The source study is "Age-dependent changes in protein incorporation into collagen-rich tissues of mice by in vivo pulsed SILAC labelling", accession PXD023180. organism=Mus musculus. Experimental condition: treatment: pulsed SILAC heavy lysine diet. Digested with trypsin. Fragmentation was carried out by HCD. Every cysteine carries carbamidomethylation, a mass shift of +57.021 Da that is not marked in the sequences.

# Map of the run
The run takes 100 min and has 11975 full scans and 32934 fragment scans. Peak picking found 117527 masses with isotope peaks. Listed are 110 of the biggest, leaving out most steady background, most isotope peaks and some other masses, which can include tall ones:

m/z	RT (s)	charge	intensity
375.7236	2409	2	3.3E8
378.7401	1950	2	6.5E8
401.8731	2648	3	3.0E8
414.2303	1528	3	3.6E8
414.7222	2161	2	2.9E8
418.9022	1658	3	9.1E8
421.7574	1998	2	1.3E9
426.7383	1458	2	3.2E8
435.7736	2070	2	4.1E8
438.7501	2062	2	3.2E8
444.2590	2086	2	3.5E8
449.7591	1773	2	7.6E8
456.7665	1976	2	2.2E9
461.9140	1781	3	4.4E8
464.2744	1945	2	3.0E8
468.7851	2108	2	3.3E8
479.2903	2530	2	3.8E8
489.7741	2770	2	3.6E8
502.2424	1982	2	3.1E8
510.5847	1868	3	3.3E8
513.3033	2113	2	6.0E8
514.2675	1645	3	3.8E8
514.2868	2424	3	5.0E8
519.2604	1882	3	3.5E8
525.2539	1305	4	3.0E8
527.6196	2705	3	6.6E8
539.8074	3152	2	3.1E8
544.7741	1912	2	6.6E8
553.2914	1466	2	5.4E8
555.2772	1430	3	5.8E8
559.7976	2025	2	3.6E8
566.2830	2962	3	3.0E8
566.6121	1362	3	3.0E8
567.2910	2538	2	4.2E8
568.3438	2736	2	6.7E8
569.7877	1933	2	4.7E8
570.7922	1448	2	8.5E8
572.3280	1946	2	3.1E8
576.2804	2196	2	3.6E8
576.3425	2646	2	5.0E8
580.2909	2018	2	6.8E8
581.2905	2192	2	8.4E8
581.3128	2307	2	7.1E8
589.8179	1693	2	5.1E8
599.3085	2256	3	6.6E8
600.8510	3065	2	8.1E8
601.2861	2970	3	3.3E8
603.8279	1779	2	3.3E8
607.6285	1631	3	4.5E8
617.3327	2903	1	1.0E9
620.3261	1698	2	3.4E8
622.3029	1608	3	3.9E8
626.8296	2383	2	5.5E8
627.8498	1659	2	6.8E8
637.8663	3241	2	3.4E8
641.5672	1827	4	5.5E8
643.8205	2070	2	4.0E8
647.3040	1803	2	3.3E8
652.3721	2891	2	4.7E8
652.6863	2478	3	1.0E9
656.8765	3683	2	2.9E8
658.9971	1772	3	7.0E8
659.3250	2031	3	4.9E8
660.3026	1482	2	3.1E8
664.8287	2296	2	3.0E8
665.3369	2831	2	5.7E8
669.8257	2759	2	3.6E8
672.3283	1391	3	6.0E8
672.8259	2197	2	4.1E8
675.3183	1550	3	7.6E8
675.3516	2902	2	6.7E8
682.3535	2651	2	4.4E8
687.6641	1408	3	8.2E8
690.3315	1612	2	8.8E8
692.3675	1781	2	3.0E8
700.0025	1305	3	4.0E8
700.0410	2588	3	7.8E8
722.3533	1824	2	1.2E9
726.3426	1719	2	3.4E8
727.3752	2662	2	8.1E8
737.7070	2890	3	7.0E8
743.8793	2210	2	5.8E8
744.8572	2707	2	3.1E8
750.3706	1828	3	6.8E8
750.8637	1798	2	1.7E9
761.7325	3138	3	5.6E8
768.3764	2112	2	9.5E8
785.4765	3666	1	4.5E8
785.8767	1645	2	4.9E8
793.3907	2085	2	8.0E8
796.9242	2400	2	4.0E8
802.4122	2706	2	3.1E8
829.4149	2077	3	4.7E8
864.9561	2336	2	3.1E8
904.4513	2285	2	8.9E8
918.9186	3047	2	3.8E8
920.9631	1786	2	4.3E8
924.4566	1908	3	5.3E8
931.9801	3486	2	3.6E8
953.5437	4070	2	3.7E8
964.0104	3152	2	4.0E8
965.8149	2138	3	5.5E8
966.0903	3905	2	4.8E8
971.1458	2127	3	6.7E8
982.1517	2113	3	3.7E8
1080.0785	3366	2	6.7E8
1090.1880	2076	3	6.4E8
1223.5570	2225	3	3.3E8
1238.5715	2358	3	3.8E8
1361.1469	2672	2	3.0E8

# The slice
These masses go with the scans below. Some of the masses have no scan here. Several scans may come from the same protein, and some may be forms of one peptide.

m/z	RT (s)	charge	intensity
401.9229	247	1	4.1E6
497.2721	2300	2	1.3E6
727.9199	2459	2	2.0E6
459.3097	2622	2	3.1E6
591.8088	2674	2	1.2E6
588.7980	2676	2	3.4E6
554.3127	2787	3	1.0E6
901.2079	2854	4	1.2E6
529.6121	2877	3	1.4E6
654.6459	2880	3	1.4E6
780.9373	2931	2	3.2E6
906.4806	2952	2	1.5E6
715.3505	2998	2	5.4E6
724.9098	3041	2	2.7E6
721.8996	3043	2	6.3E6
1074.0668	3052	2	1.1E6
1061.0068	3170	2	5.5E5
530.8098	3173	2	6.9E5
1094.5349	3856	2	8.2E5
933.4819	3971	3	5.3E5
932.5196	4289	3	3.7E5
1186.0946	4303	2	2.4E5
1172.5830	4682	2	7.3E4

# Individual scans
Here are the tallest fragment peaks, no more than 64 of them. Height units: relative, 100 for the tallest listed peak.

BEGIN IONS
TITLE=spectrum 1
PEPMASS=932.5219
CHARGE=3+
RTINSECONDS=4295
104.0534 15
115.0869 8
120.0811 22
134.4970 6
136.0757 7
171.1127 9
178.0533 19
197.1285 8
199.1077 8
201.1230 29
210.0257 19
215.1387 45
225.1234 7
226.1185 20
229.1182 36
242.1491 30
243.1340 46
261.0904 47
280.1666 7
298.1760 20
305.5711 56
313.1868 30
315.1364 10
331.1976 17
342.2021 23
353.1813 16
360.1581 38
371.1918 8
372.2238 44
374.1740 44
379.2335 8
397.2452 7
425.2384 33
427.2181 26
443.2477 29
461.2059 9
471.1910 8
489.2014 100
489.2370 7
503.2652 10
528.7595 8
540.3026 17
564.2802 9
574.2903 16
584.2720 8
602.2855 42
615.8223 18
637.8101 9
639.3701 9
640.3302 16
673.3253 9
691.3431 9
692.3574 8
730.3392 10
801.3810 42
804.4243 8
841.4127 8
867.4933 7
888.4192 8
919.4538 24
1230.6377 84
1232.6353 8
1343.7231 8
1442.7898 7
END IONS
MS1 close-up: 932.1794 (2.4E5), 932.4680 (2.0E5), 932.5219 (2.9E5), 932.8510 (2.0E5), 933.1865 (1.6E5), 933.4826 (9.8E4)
Suggested sequence: EIVTPVTVQDLRVLPTIDLSTMPQK as its M+2 isotope
Reliability: 99%
Also possible: n/a
Peak annotations:
104.0534	imm M
215.1387	a2
225.1234	b2-H2O
243.1340	b2
280.1666	int(VTP-H2O)
298.1760	int(VTP)
342.2021	b3
372.2238	y3
397.2452	int(VTPV)
425.2384	b4-H2O
427.2181	int(PTID)
443.2477	b4
503.2652	y4
540.3026	b5
615.8223	y11²⁺
639.3701	b6
640.3302	int(PVTVQD)
691.3431	y6
804.4243	y7
919.4538	y8
1230.6377	y11
1343.7231	y12
1442.7898	y13

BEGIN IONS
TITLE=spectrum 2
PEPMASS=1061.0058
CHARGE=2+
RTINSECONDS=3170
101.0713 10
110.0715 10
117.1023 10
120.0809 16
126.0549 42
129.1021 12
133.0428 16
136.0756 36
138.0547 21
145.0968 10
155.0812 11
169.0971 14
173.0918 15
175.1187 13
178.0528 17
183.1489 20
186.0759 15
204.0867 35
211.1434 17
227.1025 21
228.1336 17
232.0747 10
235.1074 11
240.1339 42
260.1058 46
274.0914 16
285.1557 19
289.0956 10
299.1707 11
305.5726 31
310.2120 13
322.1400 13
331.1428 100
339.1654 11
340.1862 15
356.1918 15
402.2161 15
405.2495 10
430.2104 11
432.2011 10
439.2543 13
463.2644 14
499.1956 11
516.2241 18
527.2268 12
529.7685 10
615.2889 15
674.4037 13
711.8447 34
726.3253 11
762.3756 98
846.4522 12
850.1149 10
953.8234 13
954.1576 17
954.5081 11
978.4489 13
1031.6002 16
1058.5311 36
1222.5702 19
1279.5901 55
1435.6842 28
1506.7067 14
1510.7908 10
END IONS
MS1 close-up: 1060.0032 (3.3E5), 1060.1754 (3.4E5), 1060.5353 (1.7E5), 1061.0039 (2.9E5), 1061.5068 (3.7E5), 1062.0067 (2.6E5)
Suggested sequence: VCAVNAAGVGPFSEPSDFYK[Label:13C(6)]
Reliability: 99%
Also possible: n/a
Peak annotations:
120.0809	imm F
133.0428	imm C(cam)
136.0756	imm Y
228.1336	int(AGV)
260.1058	b2
285.1557	int(AVN)
299.1707	y2-NH3
331.1428	b3
356.1918	int(AVNA)
402.2161	a4
430.2104	b4
463.2644	y3
527.2268	b5-NH3
615.2889	b6
726.3253	b8-NH3
762.3756	y6
978.4489	y8
1222.5702	y10
1279.5901	y11
1435.6842	y13
1506.7067	y14

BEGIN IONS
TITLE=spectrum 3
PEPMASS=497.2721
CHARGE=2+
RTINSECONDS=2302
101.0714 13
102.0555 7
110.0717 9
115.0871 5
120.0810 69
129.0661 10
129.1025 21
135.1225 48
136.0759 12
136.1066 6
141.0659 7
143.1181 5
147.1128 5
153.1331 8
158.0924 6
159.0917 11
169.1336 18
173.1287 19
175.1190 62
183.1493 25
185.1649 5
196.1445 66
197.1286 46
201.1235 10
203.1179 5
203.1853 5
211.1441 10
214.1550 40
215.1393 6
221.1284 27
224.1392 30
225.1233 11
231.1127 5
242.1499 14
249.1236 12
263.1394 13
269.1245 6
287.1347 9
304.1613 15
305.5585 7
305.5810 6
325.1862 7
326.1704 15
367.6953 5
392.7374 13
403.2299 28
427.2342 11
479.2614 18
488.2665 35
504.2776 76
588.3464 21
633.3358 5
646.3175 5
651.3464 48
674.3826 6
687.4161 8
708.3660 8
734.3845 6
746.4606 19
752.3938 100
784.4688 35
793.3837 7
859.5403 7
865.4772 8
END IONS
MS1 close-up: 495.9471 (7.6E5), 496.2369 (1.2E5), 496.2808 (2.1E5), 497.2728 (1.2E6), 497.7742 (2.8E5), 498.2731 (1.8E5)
Suggested sequence: QLTFTVER
Reliability: 99%
Also possible: n/a
Peak annotations:
101.0714	a1
102.0555	imm E
120.0810	imm F
158.0924	y1-NH3
173.1287	int(TV-CO)
175.1190	y1
197.1286	int(LT-H2O)
201.1235	int(TV)
214.1550	a2
215.1393	int(LT)
221.1284	int(TF-CO)
224.1392	b2-H2O
225.1233	b2-NH3
231.1127	int(TF-H2O)
242.1499	b2
249.1236	int(TF)
287.1347	y2-NH3
304.1613	y2
325.1862	b3-H2O
367.6953	y6-H2O²⁺
403.2299	y3
488.2665	parent-H2O²⁺
504.2776	y4
633.3358	y5-H2O
651.3464	y5
734.3845	y6-H2O
752.3938	y6
865.4772	y7

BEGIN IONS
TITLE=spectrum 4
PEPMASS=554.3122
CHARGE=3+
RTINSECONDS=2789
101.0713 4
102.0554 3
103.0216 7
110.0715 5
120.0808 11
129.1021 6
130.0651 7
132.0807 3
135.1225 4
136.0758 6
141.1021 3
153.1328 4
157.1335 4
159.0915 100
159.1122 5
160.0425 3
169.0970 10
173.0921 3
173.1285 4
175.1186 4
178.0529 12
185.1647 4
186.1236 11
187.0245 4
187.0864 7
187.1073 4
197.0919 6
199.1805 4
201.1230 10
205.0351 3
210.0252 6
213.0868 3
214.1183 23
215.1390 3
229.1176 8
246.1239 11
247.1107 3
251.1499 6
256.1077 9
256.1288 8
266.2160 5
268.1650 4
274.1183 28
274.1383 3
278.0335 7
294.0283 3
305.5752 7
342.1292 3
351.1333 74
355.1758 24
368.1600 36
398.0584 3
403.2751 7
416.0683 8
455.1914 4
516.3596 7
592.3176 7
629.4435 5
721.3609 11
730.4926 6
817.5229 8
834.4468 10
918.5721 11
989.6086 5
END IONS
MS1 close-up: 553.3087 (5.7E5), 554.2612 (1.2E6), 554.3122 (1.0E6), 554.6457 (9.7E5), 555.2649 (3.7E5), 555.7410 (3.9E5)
Suggested sequence: VNVEETATSTILHIK[Label:13C(6)]
Reliability: 99%
Also possible: n/a
Peak annotations:
102.0554	imm E
110.0715	imm H
135.1225	y1-H2O
153.1328	y1
186.1236	a2
197.0919	b2-NH3
214.1183	b2
266.2160	y2
403.2751	y3
516.3596	y4
629.4435	y5
730.4926	y6
817.5229	y7
918.5721	y8
989.6086	y9

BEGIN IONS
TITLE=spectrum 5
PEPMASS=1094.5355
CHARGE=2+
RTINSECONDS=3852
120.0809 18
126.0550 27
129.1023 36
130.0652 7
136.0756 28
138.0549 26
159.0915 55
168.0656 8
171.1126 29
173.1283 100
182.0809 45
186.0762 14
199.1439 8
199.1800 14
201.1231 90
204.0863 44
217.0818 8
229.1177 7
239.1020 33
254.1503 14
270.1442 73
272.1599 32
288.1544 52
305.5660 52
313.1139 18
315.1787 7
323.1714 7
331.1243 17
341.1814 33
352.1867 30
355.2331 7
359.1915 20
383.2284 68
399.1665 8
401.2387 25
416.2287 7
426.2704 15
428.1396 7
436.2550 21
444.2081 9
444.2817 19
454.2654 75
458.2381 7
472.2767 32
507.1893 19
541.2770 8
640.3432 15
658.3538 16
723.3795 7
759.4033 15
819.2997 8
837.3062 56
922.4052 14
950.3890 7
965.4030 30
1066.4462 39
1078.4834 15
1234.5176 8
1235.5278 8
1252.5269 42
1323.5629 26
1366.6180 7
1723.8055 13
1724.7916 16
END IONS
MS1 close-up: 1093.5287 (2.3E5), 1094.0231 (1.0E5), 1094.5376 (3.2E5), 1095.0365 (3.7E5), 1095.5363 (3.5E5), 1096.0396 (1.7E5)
Suggested sequence: SISLAWTKPMYDGGTDIIGY
Reliability: 99%
Also possible: n/a
Peak annotations:
136.0756	imm Y
159.0915	imm W
171.1126	int(IG)
173.1283	a2
182.0809	y1
201.1231	b2
217.0818	int(TD)
229.1177	int(DI)
239.1020	y2
254.1503	int(SLA-H2O)
270.1442	b3-H2O
272.1599	int(SLA)
288.1544	b3
331.1243	int(DGGT)
352.1867	y3
383.2284	b4-H2O
401.2387	b4
416.2287	int(WTK)
444.2817	a5
454.2654	b5-H2O
458.2381	int(SLAW)
472.2767	b5
507.1893	int(PMYD)
640.3432	b6-H2O
658.3538	b6
759.4033	b7
1723.8055	b16

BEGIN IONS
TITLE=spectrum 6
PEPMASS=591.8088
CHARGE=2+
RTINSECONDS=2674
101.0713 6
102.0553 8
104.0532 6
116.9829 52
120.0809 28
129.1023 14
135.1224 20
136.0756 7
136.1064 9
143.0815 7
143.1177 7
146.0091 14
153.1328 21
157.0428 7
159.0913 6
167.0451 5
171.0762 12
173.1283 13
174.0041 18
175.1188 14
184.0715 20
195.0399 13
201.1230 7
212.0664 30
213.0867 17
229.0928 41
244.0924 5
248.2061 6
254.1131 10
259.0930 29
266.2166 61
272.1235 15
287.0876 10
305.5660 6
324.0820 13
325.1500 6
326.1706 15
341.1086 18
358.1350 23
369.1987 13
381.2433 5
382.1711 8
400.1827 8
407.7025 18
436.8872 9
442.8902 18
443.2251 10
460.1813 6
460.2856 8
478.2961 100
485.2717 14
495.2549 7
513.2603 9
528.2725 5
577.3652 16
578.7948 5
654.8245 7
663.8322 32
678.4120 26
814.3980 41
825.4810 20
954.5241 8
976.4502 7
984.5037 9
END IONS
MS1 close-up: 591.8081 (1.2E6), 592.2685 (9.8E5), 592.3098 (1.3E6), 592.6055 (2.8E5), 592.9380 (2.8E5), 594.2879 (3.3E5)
Suggested sequence: NNEFTVPDLK[Label:13C(6)]
Reliability: 99%
Also possible: n/a
Peak annotations:
102.0553	imm E
120.0809	imm F
135.1224	y1-H2O
136.1064	y1-NH3
153.1328	y1
173.1283	int(TV-CO)
201.1230	int(TV)
212.0664	b2-NH3
213.0867	int(PD)
229.0928	b2
244.0924	int(NE)
248.2061	y2-H2O
266.2166	y2
326.1706	int(PDL)
341.1086	b3-NH3
358.1350	b3
381.2433	y3
460.2856	y4-H2O
478.2961	y4
577.3652	y5
678.4120	y6
825.4810	y7
954.5241	y8

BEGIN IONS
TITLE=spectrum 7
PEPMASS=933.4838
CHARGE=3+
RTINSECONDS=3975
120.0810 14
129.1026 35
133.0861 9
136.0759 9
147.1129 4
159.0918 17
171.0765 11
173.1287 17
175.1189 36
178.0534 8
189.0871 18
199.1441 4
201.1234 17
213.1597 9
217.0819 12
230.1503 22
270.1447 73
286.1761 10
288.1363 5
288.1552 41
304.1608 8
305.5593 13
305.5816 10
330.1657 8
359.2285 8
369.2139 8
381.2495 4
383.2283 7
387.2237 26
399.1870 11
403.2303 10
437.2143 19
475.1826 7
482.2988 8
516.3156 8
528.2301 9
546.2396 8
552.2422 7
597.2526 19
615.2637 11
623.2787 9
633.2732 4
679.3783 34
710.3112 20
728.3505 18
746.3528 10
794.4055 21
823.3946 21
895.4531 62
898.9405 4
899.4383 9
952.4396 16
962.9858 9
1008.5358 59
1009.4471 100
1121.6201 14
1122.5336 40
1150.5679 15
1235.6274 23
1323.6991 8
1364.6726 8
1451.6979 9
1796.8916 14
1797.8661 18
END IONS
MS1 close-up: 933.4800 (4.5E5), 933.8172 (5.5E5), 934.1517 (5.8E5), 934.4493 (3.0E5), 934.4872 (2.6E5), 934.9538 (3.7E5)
Suggested sequence: TSVVLSWTKPDFDGGSIITDYLVER
Reliability: 99%
Also possible: n/a
Peak annotations:
120.0810	imm F
136.0759	imm Y
159.0918	imm W
171.0765	b2-H2O
173.1287	int(LS-CO)
175.1189	y1
189.0871	b2
199.1441	int(VV)
201.1234	int(LS)
213.1597	int(VL)
217.0819	int(TD)
230.1503	int(TK)
270.1447	b3-H2O
286.1761	int(SVV)
288.1363	int(WT)
288.1552	b3
304.1608	y2
330.1657	int(ITD)
359.2285	a4
369.2139	b4-H2O
387.2237	b4
403.2303	y3
475.1826	int(PDFD)
482.2988	b5-H2O
516.3156	y4
679.3783	y5
794.4055	y6
895.4531	y7
898.9405	y16²⁺
899.4383	y16²⁺+i
962.9858	y17²⁺
1008.5358	y8
1121.6201	y9

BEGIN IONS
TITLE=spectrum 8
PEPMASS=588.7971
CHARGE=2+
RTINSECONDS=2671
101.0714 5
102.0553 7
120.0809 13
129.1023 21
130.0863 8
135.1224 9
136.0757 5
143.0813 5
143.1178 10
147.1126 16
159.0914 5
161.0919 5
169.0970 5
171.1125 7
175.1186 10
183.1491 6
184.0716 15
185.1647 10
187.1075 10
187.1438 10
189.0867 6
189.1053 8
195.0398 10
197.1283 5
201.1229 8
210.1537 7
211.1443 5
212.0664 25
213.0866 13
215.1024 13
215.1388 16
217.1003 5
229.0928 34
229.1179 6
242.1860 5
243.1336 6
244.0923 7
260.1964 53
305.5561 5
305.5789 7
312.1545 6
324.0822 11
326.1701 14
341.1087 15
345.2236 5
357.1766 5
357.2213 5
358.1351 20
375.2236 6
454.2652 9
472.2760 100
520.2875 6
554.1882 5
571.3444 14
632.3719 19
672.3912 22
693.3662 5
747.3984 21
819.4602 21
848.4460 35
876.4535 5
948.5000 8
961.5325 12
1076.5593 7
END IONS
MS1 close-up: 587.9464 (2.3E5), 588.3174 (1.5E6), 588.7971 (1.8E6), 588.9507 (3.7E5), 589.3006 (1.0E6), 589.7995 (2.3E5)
Relative to scan 6, this peptide measures about 6.02 Da lighter. The peaks in common include scan 6's b2 and b3. Moved by the same mass: that scan's y1 to 147.1126, y2 to 260.1964, y3 to 375.2236, y4 to 472.2760, y5 to 571.3444.
Suggested sequence: NNEFTVPDLK
Reliability: 99%
Also possible: n/a
Peak annotations:
102.0553	imm E
120.0809	imm F
129.1023	y1-H2O
130.0863	y1-NH3
147.1126	y1
197.1283	int(VP)
201.1229	int(TV)
212.0664	b2-NH3
213.0866	int(PD)
229.0928	b2
229.1179	int(DL)
242.1860	y2-H2O
244.0923	int(NE)
260.1964	y2
312.1545	int(VPD)
326.1701	int(PDL)
341.1087	b3-NH3
358.1351	b3
375.2236	y3
454.2652	y4-H2O
472.2760	y4
571.3444	y5
672.3912	y6
819.4602	y7
948.5000	y8

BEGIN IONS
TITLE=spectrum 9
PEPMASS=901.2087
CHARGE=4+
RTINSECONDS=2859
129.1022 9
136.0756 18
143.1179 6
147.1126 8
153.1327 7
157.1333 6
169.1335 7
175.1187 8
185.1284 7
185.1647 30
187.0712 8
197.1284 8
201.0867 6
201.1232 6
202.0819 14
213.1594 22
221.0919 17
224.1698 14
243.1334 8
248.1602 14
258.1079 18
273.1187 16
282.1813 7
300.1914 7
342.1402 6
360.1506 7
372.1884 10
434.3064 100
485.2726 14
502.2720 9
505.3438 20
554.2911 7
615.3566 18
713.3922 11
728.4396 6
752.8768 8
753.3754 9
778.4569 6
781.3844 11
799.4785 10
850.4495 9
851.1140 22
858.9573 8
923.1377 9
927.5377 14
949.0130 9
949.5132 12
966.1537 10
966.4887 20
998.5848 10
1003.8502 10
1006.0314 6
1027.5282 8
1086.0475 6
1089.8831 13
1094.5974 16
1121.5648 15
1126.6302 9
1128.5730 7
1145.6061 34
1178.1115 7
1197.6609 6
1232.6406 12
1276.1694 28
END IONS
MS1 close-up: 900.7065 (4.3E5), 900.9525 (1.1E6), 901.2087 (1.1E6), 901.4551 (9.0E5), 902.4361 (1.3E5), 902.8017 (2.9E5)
Suggested sequence: YGIGEALESEPVIACNPYKRPGPPSTPEASAITK as its M+2 isotope
Reliability: 90%
Also possible: n/a
Peak annotations:
129.1022	y1-H2O
136.0756	imm Y
147.1126	y1
221.0919	b2
248.1602	y2
258.1079	int(GEA)
851.1140	y24³⁺
923.1377	y26³⁺
949.0130	y18²⁺
949.5132	y18²⁺+i
966.1537	y27³⁺
966.4887	y27³⁺+i
1003.8502	y28³⁺
1006.0314	y19²⁺
1027.5282	y29³⁺
1086.0475	y20²⁺
1121.5648	y21²⁺
1178.1115	y22²⁺
1276.1694	y24²⁺

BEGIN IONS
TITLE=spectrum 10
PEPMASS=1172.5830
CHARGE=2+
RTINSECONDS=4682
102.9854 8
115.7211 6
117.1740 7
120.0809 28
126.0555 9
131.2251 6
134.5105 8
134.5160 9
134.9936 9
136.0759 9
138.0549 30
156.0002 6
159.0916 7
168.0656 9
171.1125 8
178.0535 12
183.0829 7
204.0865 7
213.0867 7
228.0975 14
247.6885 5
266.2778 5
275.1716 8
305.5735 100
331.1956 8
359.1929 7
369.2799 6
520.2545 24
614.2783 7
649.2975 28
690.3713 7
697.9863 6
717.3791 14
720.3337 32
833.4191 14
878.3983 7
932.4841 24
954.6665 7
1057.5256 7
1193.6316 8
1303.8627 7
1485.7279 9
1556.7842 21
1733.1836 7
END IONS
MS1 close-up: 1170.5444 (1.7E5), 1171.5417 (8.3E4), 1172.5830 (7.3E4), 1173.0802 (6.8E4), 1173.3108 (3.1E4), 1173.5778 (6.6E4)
Suggested sequence: STGLTDGIAYEFRVIAENMAGK as its M+1 isotope
Reliability: 90%
Also possible: n/a
Peak annotations:
120.0809	imm F
136.0759	imm Y
228.0975	b3-H2O
275.1716	y3
331.1956	a4
359.1929	b4
520.2545	y5
614.2783	b7-H2O
649.2975	y6
720.3337	y7
833.4191	y8
932.4841	y9

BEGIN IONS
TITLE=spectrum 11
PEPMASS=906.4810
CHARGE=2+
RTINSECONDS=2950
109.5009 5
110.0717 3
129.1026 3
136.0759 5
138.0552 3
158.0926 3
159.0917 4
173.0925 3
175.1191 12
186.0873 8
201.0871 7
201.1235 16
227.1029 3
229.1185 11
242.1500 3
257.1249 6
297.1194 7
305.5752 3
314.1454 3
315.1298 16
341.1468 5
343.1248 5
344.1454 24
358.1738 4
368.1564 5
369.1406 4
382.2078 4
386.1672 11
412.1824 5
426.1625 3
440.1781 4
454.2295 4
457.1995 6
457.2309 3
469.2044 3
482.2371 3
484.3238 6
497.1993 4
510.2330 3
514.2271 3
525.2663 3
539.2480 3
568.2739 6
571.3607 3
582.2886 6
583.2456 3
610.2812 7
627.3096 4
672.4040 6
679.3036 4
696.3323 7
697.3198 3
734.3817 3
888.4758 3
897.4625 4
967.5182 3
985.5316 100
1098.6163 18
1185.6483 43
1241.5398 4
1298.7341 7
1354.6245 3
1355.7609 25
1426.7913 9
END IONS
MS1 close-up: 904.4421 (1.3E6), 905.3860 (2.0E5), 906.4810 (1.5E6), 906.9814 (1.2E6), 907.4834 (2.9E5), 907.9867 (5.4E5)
Suggested sequence: AENAAGLSLPSETSPLVR
Reliability: 99%
Also possible: n/a
Peak annotations:
158.0926	y1-NH3
173.0925	a2
175.1191	y1
186.0873	int(NA)
201.0871	b2
201.1235	int(LS)
242.1500	int(AGL)
257.1249	int(NAA)
297.1194	b3-H2O
314.1454	int(NAAG)
315.1298	b3
358.1738	a4
368.1564	b4-H2O
369.1406	b4-NH3
386.1672	b4
440.1781	b5-NH3
457.1995	b5
484.3238	y4
497.1993	b6-NH3
514.2271	b6
571.3607	y5
610.2812	b7-NH3
627.3096	b7
672.4040	y6
696.3323	b8-H2O
697.3198	b8-NH3
888.4758	y8
967.5182	y9-H2O
985.5316	y9
1098.6163	y10
1185.6483	y11
1298.7341	y12
1355.7609	y13
1426.7913	y14

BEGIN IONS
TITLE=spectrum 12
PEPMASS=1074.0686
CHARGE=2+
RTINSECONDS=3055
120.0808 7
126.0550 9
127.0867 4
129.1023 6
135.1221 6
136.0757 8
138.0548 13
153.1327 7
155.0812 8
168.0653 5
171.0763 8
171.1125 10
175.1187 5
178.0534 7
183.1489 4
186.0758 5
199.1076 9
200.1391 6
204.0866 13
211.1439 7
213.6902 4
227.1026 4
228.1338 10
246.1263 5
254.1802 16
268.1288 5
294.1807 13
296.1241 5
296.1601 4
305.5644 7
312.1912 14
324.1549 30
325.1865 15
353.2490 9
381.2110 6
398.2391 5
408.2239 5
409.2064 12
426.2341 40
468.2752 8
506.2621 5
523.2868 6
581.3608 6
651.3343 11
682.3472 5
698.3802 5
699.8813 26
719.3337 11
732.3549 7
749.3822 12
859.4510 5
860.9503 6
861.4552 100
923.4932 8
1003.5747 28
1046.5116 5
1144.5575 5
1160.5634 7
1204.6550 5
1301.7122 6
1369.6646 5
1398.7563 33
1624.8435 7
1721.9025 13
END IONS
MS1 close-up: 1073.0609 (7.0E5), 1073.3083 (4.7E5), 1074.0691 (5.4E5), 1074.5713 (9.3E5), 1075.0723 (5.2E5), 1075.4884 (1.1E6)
Suggested sequence: TPLNPPEPPSNPPEVLDVTK[Label:13C(6)]
Reliability: 99%
Also possible: n/a
Peak annotations:
135.1221	y1-H2O
153.1327	y1
171.1125	a2
183.1489	int(PL-CO)
199.1076	b2
200.1391	int(LN-CO)
211.1439	int(PL)
227.1026	int(PE)
228.1338	int(LN)
254.1802	y2
294.1807	b3-H2O
312.1912	b3
324.1549	int(PPE)
325.1865	int(PLN)
353.2490	y3
398.2391	a4
408.2239	b4-H2O
409.2064	b4-NH3
426.2341	b4
468.2752	y4
506.2621	b5-NH3
523.2868	b5
581.3608	y5
651.3343	int(PPEVLD)
699.8813	y13²⁺
732.3549	b7-NH3
749.3822	b7
861.4552	y16²⁺
1003.5747	y9
1144.5575	b11
1204.6550	y11
1301.7122	y12
1398.7563	y13
1624.8435	y15
1721.9025	y16

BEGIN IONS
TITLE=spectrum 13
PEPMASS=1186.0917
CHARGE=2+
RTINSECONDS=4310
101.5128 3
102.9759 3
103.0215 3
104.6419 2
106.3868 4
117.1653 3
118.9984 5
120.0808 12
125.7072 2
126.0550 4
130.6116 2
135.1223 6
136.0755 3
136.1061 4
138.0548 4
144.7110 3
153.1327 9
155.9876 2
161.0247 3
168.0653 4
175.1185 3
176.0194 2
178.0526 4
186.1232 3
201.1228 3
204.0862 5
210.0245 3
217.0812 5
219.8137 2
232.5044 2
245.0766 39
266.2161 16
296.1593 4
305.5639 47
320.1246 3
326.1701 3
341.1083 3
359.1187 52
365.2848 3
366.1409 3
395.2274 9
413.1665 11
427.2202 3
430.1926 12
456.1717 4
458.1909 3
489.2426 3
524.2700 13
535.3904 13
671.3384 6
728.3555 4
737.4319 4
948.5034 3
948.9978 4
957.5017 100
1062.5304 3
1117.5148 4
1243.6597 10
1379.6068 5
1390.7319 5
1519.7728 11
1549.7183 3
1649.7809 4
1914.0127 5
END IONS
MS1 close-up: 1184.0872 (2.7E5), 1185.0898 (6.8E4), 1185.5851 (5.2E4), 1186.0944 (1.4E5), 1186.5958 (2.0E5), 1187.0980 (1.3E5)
Suggested sequence: DENVPPTVEFGPEYFDGLVIK[Label:13C(6)]
Reliability: 99%
Also possible: n/a
Peak annotations:
120.0808	imm F
135.1223	y1-H2O
136.0755	imm Y
136.1061	y1-NH3
153.1327	y1
201.1228	int(TV)
217.0812	a2
245.0766	b2
266.2161	y2
296.1593	int(PPT)
320.1246	int(FDG)
341.1083	b3-H2O
359.1187	b3
365.2848	y3
395.2274	int(VPPT)
427.2202	int(PTVE)
430.1926	a4
458.1909	b4
524.2700	int(PPTVE)
535.3904	y5
671.3384	int(PPTVEF)
948.5034	y17-H2O²⁺
948.9978	y17-H2O²⁺+i
957.5017	y17²⁺
1243.6597	y11
1390.7319	y12
1519.7728	y13
1914.0127	y17

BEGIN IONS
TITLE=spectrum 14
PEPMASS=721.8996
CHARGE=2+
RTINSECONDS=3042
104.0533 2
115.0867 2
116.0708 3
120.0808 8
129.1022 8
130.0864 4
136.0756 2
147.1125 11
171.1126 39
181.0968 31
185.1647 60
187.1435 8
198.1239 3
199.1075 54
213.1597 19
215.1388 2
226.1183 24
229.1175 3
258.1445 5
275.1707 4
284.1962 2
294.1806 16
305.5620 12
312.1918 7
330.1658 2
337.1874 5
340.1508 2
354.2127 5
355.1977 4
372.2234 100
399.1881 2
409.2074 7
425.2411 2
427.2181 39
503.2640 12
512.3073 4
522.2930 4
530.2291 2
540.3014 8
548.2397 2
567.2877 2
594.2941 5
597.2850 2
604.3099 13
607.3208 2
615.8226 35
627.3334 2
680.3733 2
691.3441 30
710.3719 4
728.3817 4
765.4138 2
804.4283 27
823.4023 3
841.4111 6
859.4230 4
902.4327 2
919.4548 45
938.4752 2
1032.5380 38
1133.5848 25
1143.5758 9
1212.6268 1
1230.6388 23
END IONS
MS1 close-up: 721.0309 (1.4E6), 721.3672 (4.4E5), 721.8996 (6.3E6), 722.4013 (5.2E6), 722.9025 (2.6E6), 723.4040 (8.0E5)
Suggested sequence: VLPTIDLSTMPQK
Reliability: 99%
Also possible: n/a
Peak annotations:
104.0533	imm M
129.1022	y1-H2O
130.0864	y1-NH3
147.1125	y1
171.1126	int(PT-CO)
181.0968	int(PT-H2O)
185.1647	a2
187.1435	int(TI-CO)
198.1239	int(PQ-CO)
199.1075	int(PT)
213.1597	b2
215.1388	int(TI)
226.1183	int(PQ)
229.1175	int(ID)
258.1445	y2-NH3
275.1707	y2
294.1806	int(LPT-H2O)
312.1918	int(LPT)
330.1658	int(TID)
354.2127	y3-H2O
355.1977	y3-NH3
372.2234	y3
427.2181	int(PTID)
503.2640	y4
540.3014	int(PTIDL)
604.3099	y5
615.8226	y11²⁺
627.3334	int(PTIDLS)
691.3441	y6
804.4283	y7
902.4327	y8-NH3
919.4548	y8
1032.5380	y9
1133.5848	y10
1212.6268	y11-H2O
1230.6388	y11

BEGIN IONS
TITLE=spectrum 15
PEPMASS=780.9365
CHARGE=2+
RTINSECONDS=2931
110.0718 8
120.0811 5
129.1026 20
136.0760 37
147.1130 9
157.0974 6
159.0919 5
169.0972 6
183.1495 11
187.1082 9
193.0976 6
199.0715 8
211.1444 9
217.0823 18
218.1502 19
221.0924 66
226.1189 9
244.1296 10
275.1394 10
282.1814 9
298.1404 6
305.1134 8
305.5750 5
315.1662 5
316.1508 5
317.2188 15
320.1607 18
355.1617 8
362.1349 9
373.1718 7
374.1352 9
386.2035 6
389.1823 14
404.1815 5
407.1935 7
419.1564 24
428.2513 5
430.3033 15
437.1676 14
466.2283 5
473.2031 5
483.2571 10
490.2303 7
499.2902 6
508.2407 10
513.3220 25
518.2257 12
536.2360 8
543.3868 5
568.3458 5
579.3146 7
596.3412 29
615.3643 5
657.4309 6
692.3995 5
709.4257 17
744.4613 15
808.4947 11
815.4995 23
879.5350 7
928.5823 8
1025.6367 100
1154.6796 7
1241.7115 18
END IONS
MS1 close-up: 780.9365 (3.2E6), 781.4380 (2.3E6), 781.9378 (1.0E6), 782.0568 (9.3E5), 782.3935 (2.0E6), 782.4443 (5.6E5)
Suggested sequence: YGVSEPLASNIIVAK
Reliability: 99%
Also possible: n/a
Peak annotations:
129.1026	y1-H2O
136.0760	imm Y
147.1130	y1
157.0974	int(GV)
169.0972	int(VS-H2O)
183.1495	int(PL-CO)
187.1082	int(VS)
193.0976	a2
199.0715	int(SE-H2O)
211.1444	int(PL)
217.0823	int(SE)
218.1502	y2
221.0924	b2
226.1189	int(GVS-H2O)
244.1296	int(GVS)
282.1814	int(PLA)
298.1404	int(VSE-H2O)
315.1662	int(SNI)
316.1508	int(VSE)
317.2188	y3
320.1607	b3
373.1718	int(GVSE)
386.2035	int(LASN)
389.1823	b4-H2O
407.1935	b4
428.2513	int(SNII)
430.3033	y4
483.2571	int(PLASN)
508.2407	a5
513.3220	y10²⁺
518.2257	b5-H2O
536.2360	b5
543.3868	y5
596.3412	int(PLASNI)
657.4309	y6
744.4613	y7
815.4995	y8
928.5823	y9
1025.6367	y10
1154.6796	y11
1241.7115	y12

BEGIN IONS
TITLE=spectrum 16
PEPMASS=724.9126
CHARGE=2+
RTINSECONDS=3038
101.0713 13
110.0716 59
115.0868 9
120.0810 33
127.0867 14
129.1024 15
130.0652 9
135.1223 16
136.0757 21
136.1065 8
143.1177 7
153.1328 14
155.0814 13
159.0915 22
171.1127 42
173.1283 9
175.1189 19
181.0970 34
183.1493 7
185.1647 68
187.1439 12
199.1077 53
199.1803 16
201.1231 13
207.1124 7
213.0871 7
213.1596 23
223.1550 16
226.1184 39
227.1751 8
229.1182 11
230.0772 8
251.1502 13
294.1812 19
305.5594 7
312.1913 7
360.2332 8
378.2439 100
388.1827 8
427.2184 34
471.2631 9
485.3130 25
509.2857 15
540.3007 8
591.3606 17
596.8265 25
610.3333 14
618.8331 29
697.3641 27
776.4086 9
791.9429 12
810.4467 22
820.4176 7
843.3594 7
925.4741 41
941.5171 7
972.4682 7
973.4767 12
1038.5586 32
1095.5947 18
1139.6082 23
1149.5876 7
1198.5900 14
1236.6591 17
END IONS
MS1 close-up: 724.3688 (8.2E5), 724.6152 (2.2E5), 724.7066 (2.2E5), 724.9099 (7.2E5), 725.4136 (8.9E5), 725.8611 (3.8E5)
Against scan 14, the neutral mass is about 6.03 Da heavier. Shared peaks include scan 14's b2. Shifted by that mass: scan 14's y1 to 153.1328, y3 to 378.2439, y4 to 509.2857, y5 to 610.3333, y6 to 697.3641.
Suggested sequence: VLPTIDLSTMPQK[Label:13C(6)]
Reliability: 99%
Also possible: n/a
Peak annotations:
101.0713	imm Q
135.1223	y1-H2O
136.1065	y1-NH3
153.1328	y1
185.1647	a2
213.1596	b2
294.1812	int(LPT-H2O)
312.1913	int(LPT)
360.2332	y3-H2O
378.2439	y3
427.2184	int(PTID)
509.2857	y4
540.3007	int(PTIDL)
610.3333	y5
618.8331	y11²⁺
697.3641	y6
810.4467	y7
925.4741	y8
1038.5586	y9
1139.6082	y10
1236.6591	y11

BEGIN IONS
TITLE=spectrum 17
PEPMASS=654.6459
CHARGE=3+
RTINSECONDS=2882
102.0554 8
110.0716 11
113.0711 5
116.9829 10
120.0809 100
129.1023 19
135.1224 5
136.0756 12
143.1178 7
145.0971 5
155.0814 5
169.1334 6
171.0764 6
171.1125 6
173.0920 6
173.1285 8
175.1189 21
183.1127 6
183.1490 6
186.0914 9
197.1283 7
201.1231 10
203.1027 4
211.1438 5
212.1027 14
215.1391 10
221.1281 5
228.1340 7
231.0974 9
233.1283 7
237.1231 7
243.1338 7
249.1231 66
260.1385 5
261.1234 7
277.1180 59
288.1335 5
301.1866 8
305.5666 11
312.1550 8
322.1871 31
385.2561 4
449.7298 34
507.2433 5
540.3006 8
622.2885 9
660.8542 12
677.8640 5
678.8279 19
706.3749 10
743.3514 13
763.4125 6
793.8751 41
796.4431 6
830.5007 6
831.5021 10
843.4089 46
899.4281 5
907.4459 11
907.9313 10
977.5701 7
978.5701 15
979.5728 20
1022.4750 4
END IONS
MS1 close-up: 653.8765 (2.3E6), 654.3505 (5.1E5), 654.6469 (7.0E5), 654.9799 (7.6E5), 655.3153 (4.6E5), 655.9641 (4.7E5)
Suggested sequence: FEVTELTEDQRYEFR
Reliability: 99%
Also possible: n/a
Peak annotations:
102.0554	imm E
120.0809	imm F
136.0756	imm Y
173.1285	int(VT-CO)
175.1189	y1
183.1127	int(VT-H2O)
197.1283	int(LT-H2O)
201.1231	int(VT)
203.1027	int(TE-CO)
215.1391	int(LT)
231.0974	int(TE)
243.1338	int(EL)
249.1231	a2
277.1180	b2
322.1871	y2
449.7298	y6²⁺
507.2433	y7²⁺
622.2885	y9²⁺
678.8279	y10²⁺
743.3514	y11²⁺
793.8751	y12²⁺
843.4089	y13²⁺
907.9313	y14²⁺

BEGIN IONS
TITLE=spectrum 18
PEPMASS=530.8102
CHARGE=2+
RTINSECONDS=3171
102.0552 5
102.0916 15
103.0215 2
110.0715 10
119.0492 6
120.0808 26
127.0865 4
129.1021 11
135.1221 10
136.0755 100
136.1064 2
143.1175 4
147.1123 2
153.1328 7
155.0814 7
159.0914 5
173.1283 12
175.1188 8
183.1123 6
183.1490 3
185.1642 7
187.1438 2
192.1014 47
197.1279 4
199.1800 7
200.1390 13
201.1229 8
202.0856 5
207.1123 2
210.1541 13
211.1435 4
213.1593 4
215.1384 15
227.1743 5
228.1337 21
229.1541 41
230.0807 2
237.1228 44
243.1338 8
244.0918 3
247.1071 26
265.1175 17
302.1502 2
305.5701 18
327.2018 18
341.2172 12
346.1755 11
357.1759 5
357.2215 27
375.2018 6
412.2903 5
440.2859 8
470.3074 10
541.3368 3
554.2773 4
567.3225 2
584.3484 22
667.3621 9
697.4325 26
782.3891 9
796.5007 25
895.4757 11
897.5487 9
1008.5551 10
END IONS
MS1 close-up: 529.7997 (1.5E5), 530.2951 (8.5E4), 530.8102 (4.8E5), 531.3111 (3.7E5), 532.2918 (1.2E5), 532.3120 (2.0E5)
Suggested sequence: YTVINLFGK[Label:13C(6)]
Reliability: 99%
Also possible: n/a
Peak annotations:
120.0808	imm F
135.1221	y1-H2O
136.0755	imm Y
136.1064	y1-NH3
153.1328	y1
173.1283	int(TV-CO)
183.1123	int(TV-H2O)
185.1642	int(VI-CO)
200.1390	int(IN-CO)
201.1229	int(TV)
210.1541	y2
213.1593	int(VI)
228.1337	int(IN)
237.1228	a2
247.1071	b2-H2O
265.1175	b2
327.2018	int(VIN)
341.2172	int(INL)
346.1755	b3-H2O
357.2215	y3
375.2018	int(NLF)
440.2859	int(VINL)
470.3074	y4
567.3225	y5-NH3
584.3484	y5
697.4325	y6
796.5007	y7
897.5487	y8

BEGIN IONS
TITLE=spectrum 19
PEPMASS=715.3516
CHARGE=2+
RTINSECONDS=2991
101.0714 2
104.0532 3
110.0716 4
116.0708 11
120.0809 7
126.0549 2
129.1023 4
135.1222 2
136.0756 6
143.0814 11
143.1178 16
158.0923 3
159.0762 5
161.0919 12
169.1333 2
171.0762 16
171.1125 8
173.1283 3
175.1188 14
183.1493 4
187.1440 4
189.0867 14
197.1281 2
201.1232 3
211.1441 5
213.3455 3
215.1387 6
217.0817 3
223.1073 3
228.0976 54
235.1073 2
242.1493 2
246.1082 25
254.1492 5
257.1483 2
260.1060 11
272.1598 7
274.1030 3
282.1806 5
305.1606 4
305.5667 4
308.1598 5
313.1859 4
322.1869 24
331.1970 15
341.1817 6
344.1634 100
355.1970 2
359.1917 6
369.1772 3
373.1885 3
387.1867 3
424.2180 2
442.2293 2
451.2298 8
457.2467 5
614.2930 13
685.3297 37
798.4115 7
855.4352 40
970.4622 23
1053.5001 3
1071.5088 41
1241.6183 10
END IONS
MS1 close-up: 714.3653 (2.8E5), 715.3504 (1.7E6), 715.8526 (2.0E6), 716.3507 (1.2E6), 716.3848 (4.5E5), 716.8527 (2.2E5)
Suggested sequence: STGLTDGIAYEFR
Reliability: 99%
Also possible: n/a
Peak annotations:
120.0809	imm F
136.0756	imm Y
143.1178	int(GL-CO)
158.0923	y1-NH3
159.0762	int(TG)
161.0919	a2
171.0762	b2-H2O
171.1125	int(GL)
175.1188	y1
187.1440	int(LT-CO)
189.0867	b2
197.1281	int(LT-H2O)
215.1387	int(LT)
217.0817	int(TD)
228.0976	b3-H2O
235.1073	int(AY)
242.1493	int(GIA)
246.1082	b3
254.1492	int(TGL-H2O)
272.1598	int(TGL)
274.1030	int(TDG)
305.1606	y2-NH3
322.1869	y2
331.1970	a4
341.1817	b4-H2O
359.1917	b4
387.1867	int(GLTD)
442.2293	b5-H2O
451.2298	y3
614.2930	y4
685.3297	y5
798.4115	y6
855.4352	y7
970.4622	y8
1053.5001	y9-H2O
1071.5088	y9
1241.6183	y11

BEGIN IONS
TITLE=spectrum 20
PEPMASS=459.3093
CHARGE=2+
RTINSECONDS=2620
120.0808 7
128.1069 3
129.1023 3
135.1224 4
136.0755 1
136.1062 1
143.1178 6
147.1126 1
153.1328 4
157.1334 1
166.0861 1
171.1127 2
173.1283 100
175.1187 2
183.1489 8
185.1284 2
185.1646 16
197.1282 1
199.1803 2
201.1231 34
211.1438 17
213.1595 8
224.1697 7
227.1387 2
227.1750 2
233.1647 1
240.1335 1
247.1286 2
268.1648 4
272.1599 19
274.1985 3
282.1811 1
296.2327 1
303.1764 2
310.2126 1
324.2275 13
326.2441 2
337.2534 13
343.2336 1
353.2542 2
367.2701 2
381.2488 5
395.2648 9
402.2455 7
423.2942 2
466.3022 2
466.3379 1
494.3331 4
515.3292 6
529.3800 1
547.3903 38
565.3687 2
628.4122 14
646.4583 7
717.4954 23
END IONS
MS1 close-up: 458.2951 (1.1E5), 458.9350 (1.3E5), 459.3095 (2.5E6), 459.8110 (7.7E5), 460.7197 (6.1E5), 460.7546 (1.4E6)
Suggested sequence: SLAVPIIAK[Label:13C(6)]
Reliability: 99%
Also possible: n/a
Peak annotations:
135.1224	y1-H2O
136.1062	y1-NH3
143.1178	int(AV-CO)
153.1328	y1
157.1334	int(LA-CO)
171.1127	int(AV)
173.1283	a2
183.1489	int(PI-CO)
185.1284	int(LA)
197.1282	int(VP)
199.1803	int(II-CO)
201.1231	b2
211.1438	int(PI)
224.1697	y2
227.1750	int(II)
268.1648	int(AVP)
272.1599	b3
274.1985	y5²⁺
310.2126	int(VPI)
324.2275	int(PII)
337.2534	y3
381.2488	int(LAVP)
395.2648	int(PIIA)
423.2942	int(VPII)
547.3903	y5
646.4583	y6
717.4954	y7

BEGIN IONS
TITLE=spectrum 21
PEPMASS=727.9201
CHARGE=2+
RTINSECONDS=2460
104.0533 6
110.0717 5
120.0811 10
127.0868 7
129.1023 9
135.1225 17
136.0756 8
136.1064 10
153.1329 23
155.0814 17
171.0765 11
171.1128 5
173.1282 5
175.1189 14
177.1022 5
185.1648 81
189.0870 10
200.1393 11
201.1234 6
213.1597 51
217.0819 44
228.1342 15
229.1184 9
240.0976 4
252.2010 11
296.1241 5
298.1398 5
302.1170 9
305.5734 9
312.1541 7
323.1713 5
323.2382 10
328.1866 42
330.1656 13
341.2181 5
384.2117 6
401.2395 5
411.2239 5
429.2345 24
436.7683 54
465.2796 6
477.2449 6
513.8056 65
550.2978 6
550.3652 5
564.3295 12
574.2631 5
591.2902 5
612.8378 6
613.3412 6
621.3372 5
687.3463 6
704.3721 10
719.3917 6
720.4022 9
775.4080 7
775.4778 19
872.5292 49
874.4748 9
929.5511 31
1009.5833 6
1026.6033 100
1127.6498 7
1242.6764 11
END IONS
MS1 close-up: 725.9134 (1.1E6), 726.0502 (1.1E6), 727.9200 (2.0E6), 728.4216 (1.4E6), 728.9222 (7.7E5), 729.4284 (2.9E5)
Suggested sequence: VLDTPGPPQNLAVK[Label:13C(6)]
Reliability: 99%
Also possible: n/a
Peak annotations:
127.0868	int(PG-CO)
135.1225	y1-H2O
136.1064	y1-NH3
153.1329	y1
155.0814	int(PG)
171.1128	int(AV)
185.1648	a2
189.0870	int(DT-CO)
200.1393	int(NL-CO)
201.1234	int(LD-CO)
213.1597	b2
217.0819	int(DT)
228.1342	int(NL)
229.1184	int(LD)
252.2010	y2
312.1541	int(LDT-H2O)
323.1713	int(PPQ)
323.2382	y3
328.1866	b3
330.1656	int(LDT)
401.2395	a4
411.2239	b4-H2O
429.2345	b4
436.7683	y8²⁺
465.2796	y9²⁺
477.2449	int(PGPPQ)
513.8056	y10²⁺
550.2978	int(PPQNL)
550.3652	y5
564.3295	y11²⁺
591.2902	int(PGPPQN)
612.8378	y12-H2O²⁺
613.3412	y12-H2O²⁺+i
621.3372	int(PPQNLA)
775.4778	y7
872.5292	y8
929.5511	y9
1009.5833	y10-NH3
1026.6033	y10
1127.6498	y11
1242.6764	y12

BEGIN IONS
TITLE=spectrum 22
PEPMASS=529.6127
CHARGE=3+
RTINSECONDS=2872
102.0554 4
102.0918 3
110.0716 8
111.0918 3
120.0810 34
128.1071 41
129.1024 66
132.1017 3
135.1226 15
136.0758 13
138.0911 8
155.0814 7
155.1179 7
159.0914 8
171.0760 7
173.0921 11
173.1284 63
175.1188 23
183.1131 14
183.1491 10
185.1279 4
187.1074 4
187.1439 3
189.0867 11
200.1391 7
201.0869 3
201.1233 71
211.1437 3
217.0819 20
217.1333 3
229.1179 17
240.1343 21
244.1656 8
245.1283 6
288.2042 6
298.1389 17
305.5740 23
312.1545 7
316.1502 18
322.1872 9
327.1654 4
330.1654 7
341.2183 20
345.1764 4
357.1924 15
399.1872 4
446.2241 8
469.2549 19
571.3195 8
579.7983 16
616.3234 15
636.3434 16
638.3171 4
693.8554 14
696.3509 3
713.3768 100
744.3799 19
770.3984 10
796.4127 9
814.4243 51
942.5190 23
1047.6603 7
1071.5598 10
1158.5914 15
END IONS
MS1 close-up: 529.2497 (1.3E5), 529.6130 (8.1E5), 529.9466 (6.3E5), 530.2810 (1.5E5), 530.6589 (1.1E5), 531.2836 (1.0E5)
Suggested sequence: VTDLSEKTPFFFR
Reliability: 99%
Also possible: n/a
Peak annotations:
102.0554	imm E
120.0810	imm F
173.1284	a2
175.1188	y1
183.1131	b2-H2O
189.0867	int(TD-CO)
201.1233	b2
217.0819	int(TD)
217.1333	int(PF-CO)
229.1179	int(DL)
245.1283	int(PF)
298.1389	b3-H2O
312.1545	int(TDL-H2O)
316.1502	b3
322.1872	y2
327.1654	int(SEK-H2O)
330.1654	int(TDL)
345.1764	int(SEK)
357.1924	y5²⁺
446.2241	int(SEKT)
469.2549	y3
579.7983	y9²⁺
616.3234	y4
636.3434	y10²⁺
693.8554	y11²⁺
696.3509	y5-NH3
713.3768	y5
744.3799	y12²⁺
796.4127	y6-H2O
814.4243	y6
942.5190	y7
1071.5598	y8
1158.5914	y9

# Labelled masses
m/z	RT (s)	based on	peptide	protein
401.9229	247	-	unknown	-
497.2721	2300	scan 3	QLTFTVER	Ttn
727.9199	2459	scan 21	VLDTPGPPQNLAVK[Label:13C(6)]	Ttn
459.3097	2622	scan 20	SLAVPIIAK[Label:13C(6)]	Ttn
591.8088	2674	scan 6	NNEFTVPDLK[Label:13C(6)]	Ttn
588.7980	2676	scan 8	NNEFTVPDLK	Ttn
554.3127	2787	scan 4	VNVEETATSTILHIK[Label:13C(6)]	Ttn
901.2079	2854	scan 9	YGIGEALESEPVIACNPYKRPGPPSTPEASAITK as its M+2 isotope	Ttn
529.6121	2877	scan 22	VTDLSEKTPFFFR	Ttn
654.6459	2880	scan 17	FEVTELTEDQRYEFR	Ttn
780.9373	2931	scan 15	YGVSEPLASNIIVAK	Ttn
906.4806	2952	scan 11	AENAAGLSLPSETSPLVR	Ttn
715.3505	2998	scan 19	STGLTDGIAYEFR	Ttn
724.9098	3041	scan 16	VLPTIDLSTMPQK[Label:13C(6)]	Ttn
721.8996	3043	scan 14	VLPTIDLSTMPQK	Ttn
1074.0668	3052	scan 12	TPLNPPEPPSNPPEVLDVTK[Label:13C(6)]	Ttn
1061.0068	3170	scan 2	VCAVNAAGVGPFSEPSDFYK[Label:13C(6)]	Ttn
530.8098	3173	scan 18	YTVINLFGK[Label:13C(6)]	Ttn
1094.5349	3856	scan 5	SISLAWTKPMYDGGTDIIGY	Ttn
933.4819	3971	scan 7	TSVVLSWTKPDFDGGSIITDYLVER	Ttn
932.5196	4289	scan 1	EIVTPVTVQDLRVLPTIDLSTMPQK as its M+2 isotope	Ttn
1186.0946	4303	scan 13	DENVPPTVEFGPEYFDGLVIK[Label:13C(6)]	Ttn
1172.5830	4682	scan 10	STGLTDGIAYEFRVIAENMAGK as its M+1 isotope	Ttn

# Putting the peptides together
- Scans 1, 2, 3, 4, 5, 6, 7, 8, 9, 10, 11, 12, 13, 14, 15, 16, 17, 18, 19, 20, 21 and 22: 20 peptides of Titin (Ttn, A2ASS6). These scans cover residues 23109-23130, 25005-25013, 25901-25914, 26147-26161, 26671-26704, 27533-27547, 27848-27865, 28929-28948, 29215-29227, 29266-29290, 29526-29540, 29740-29760, 30389-30396, 31146-31165, 31188-31197, 31511-31535, 32113-32132 and 32968-32976 of its 35213 residues.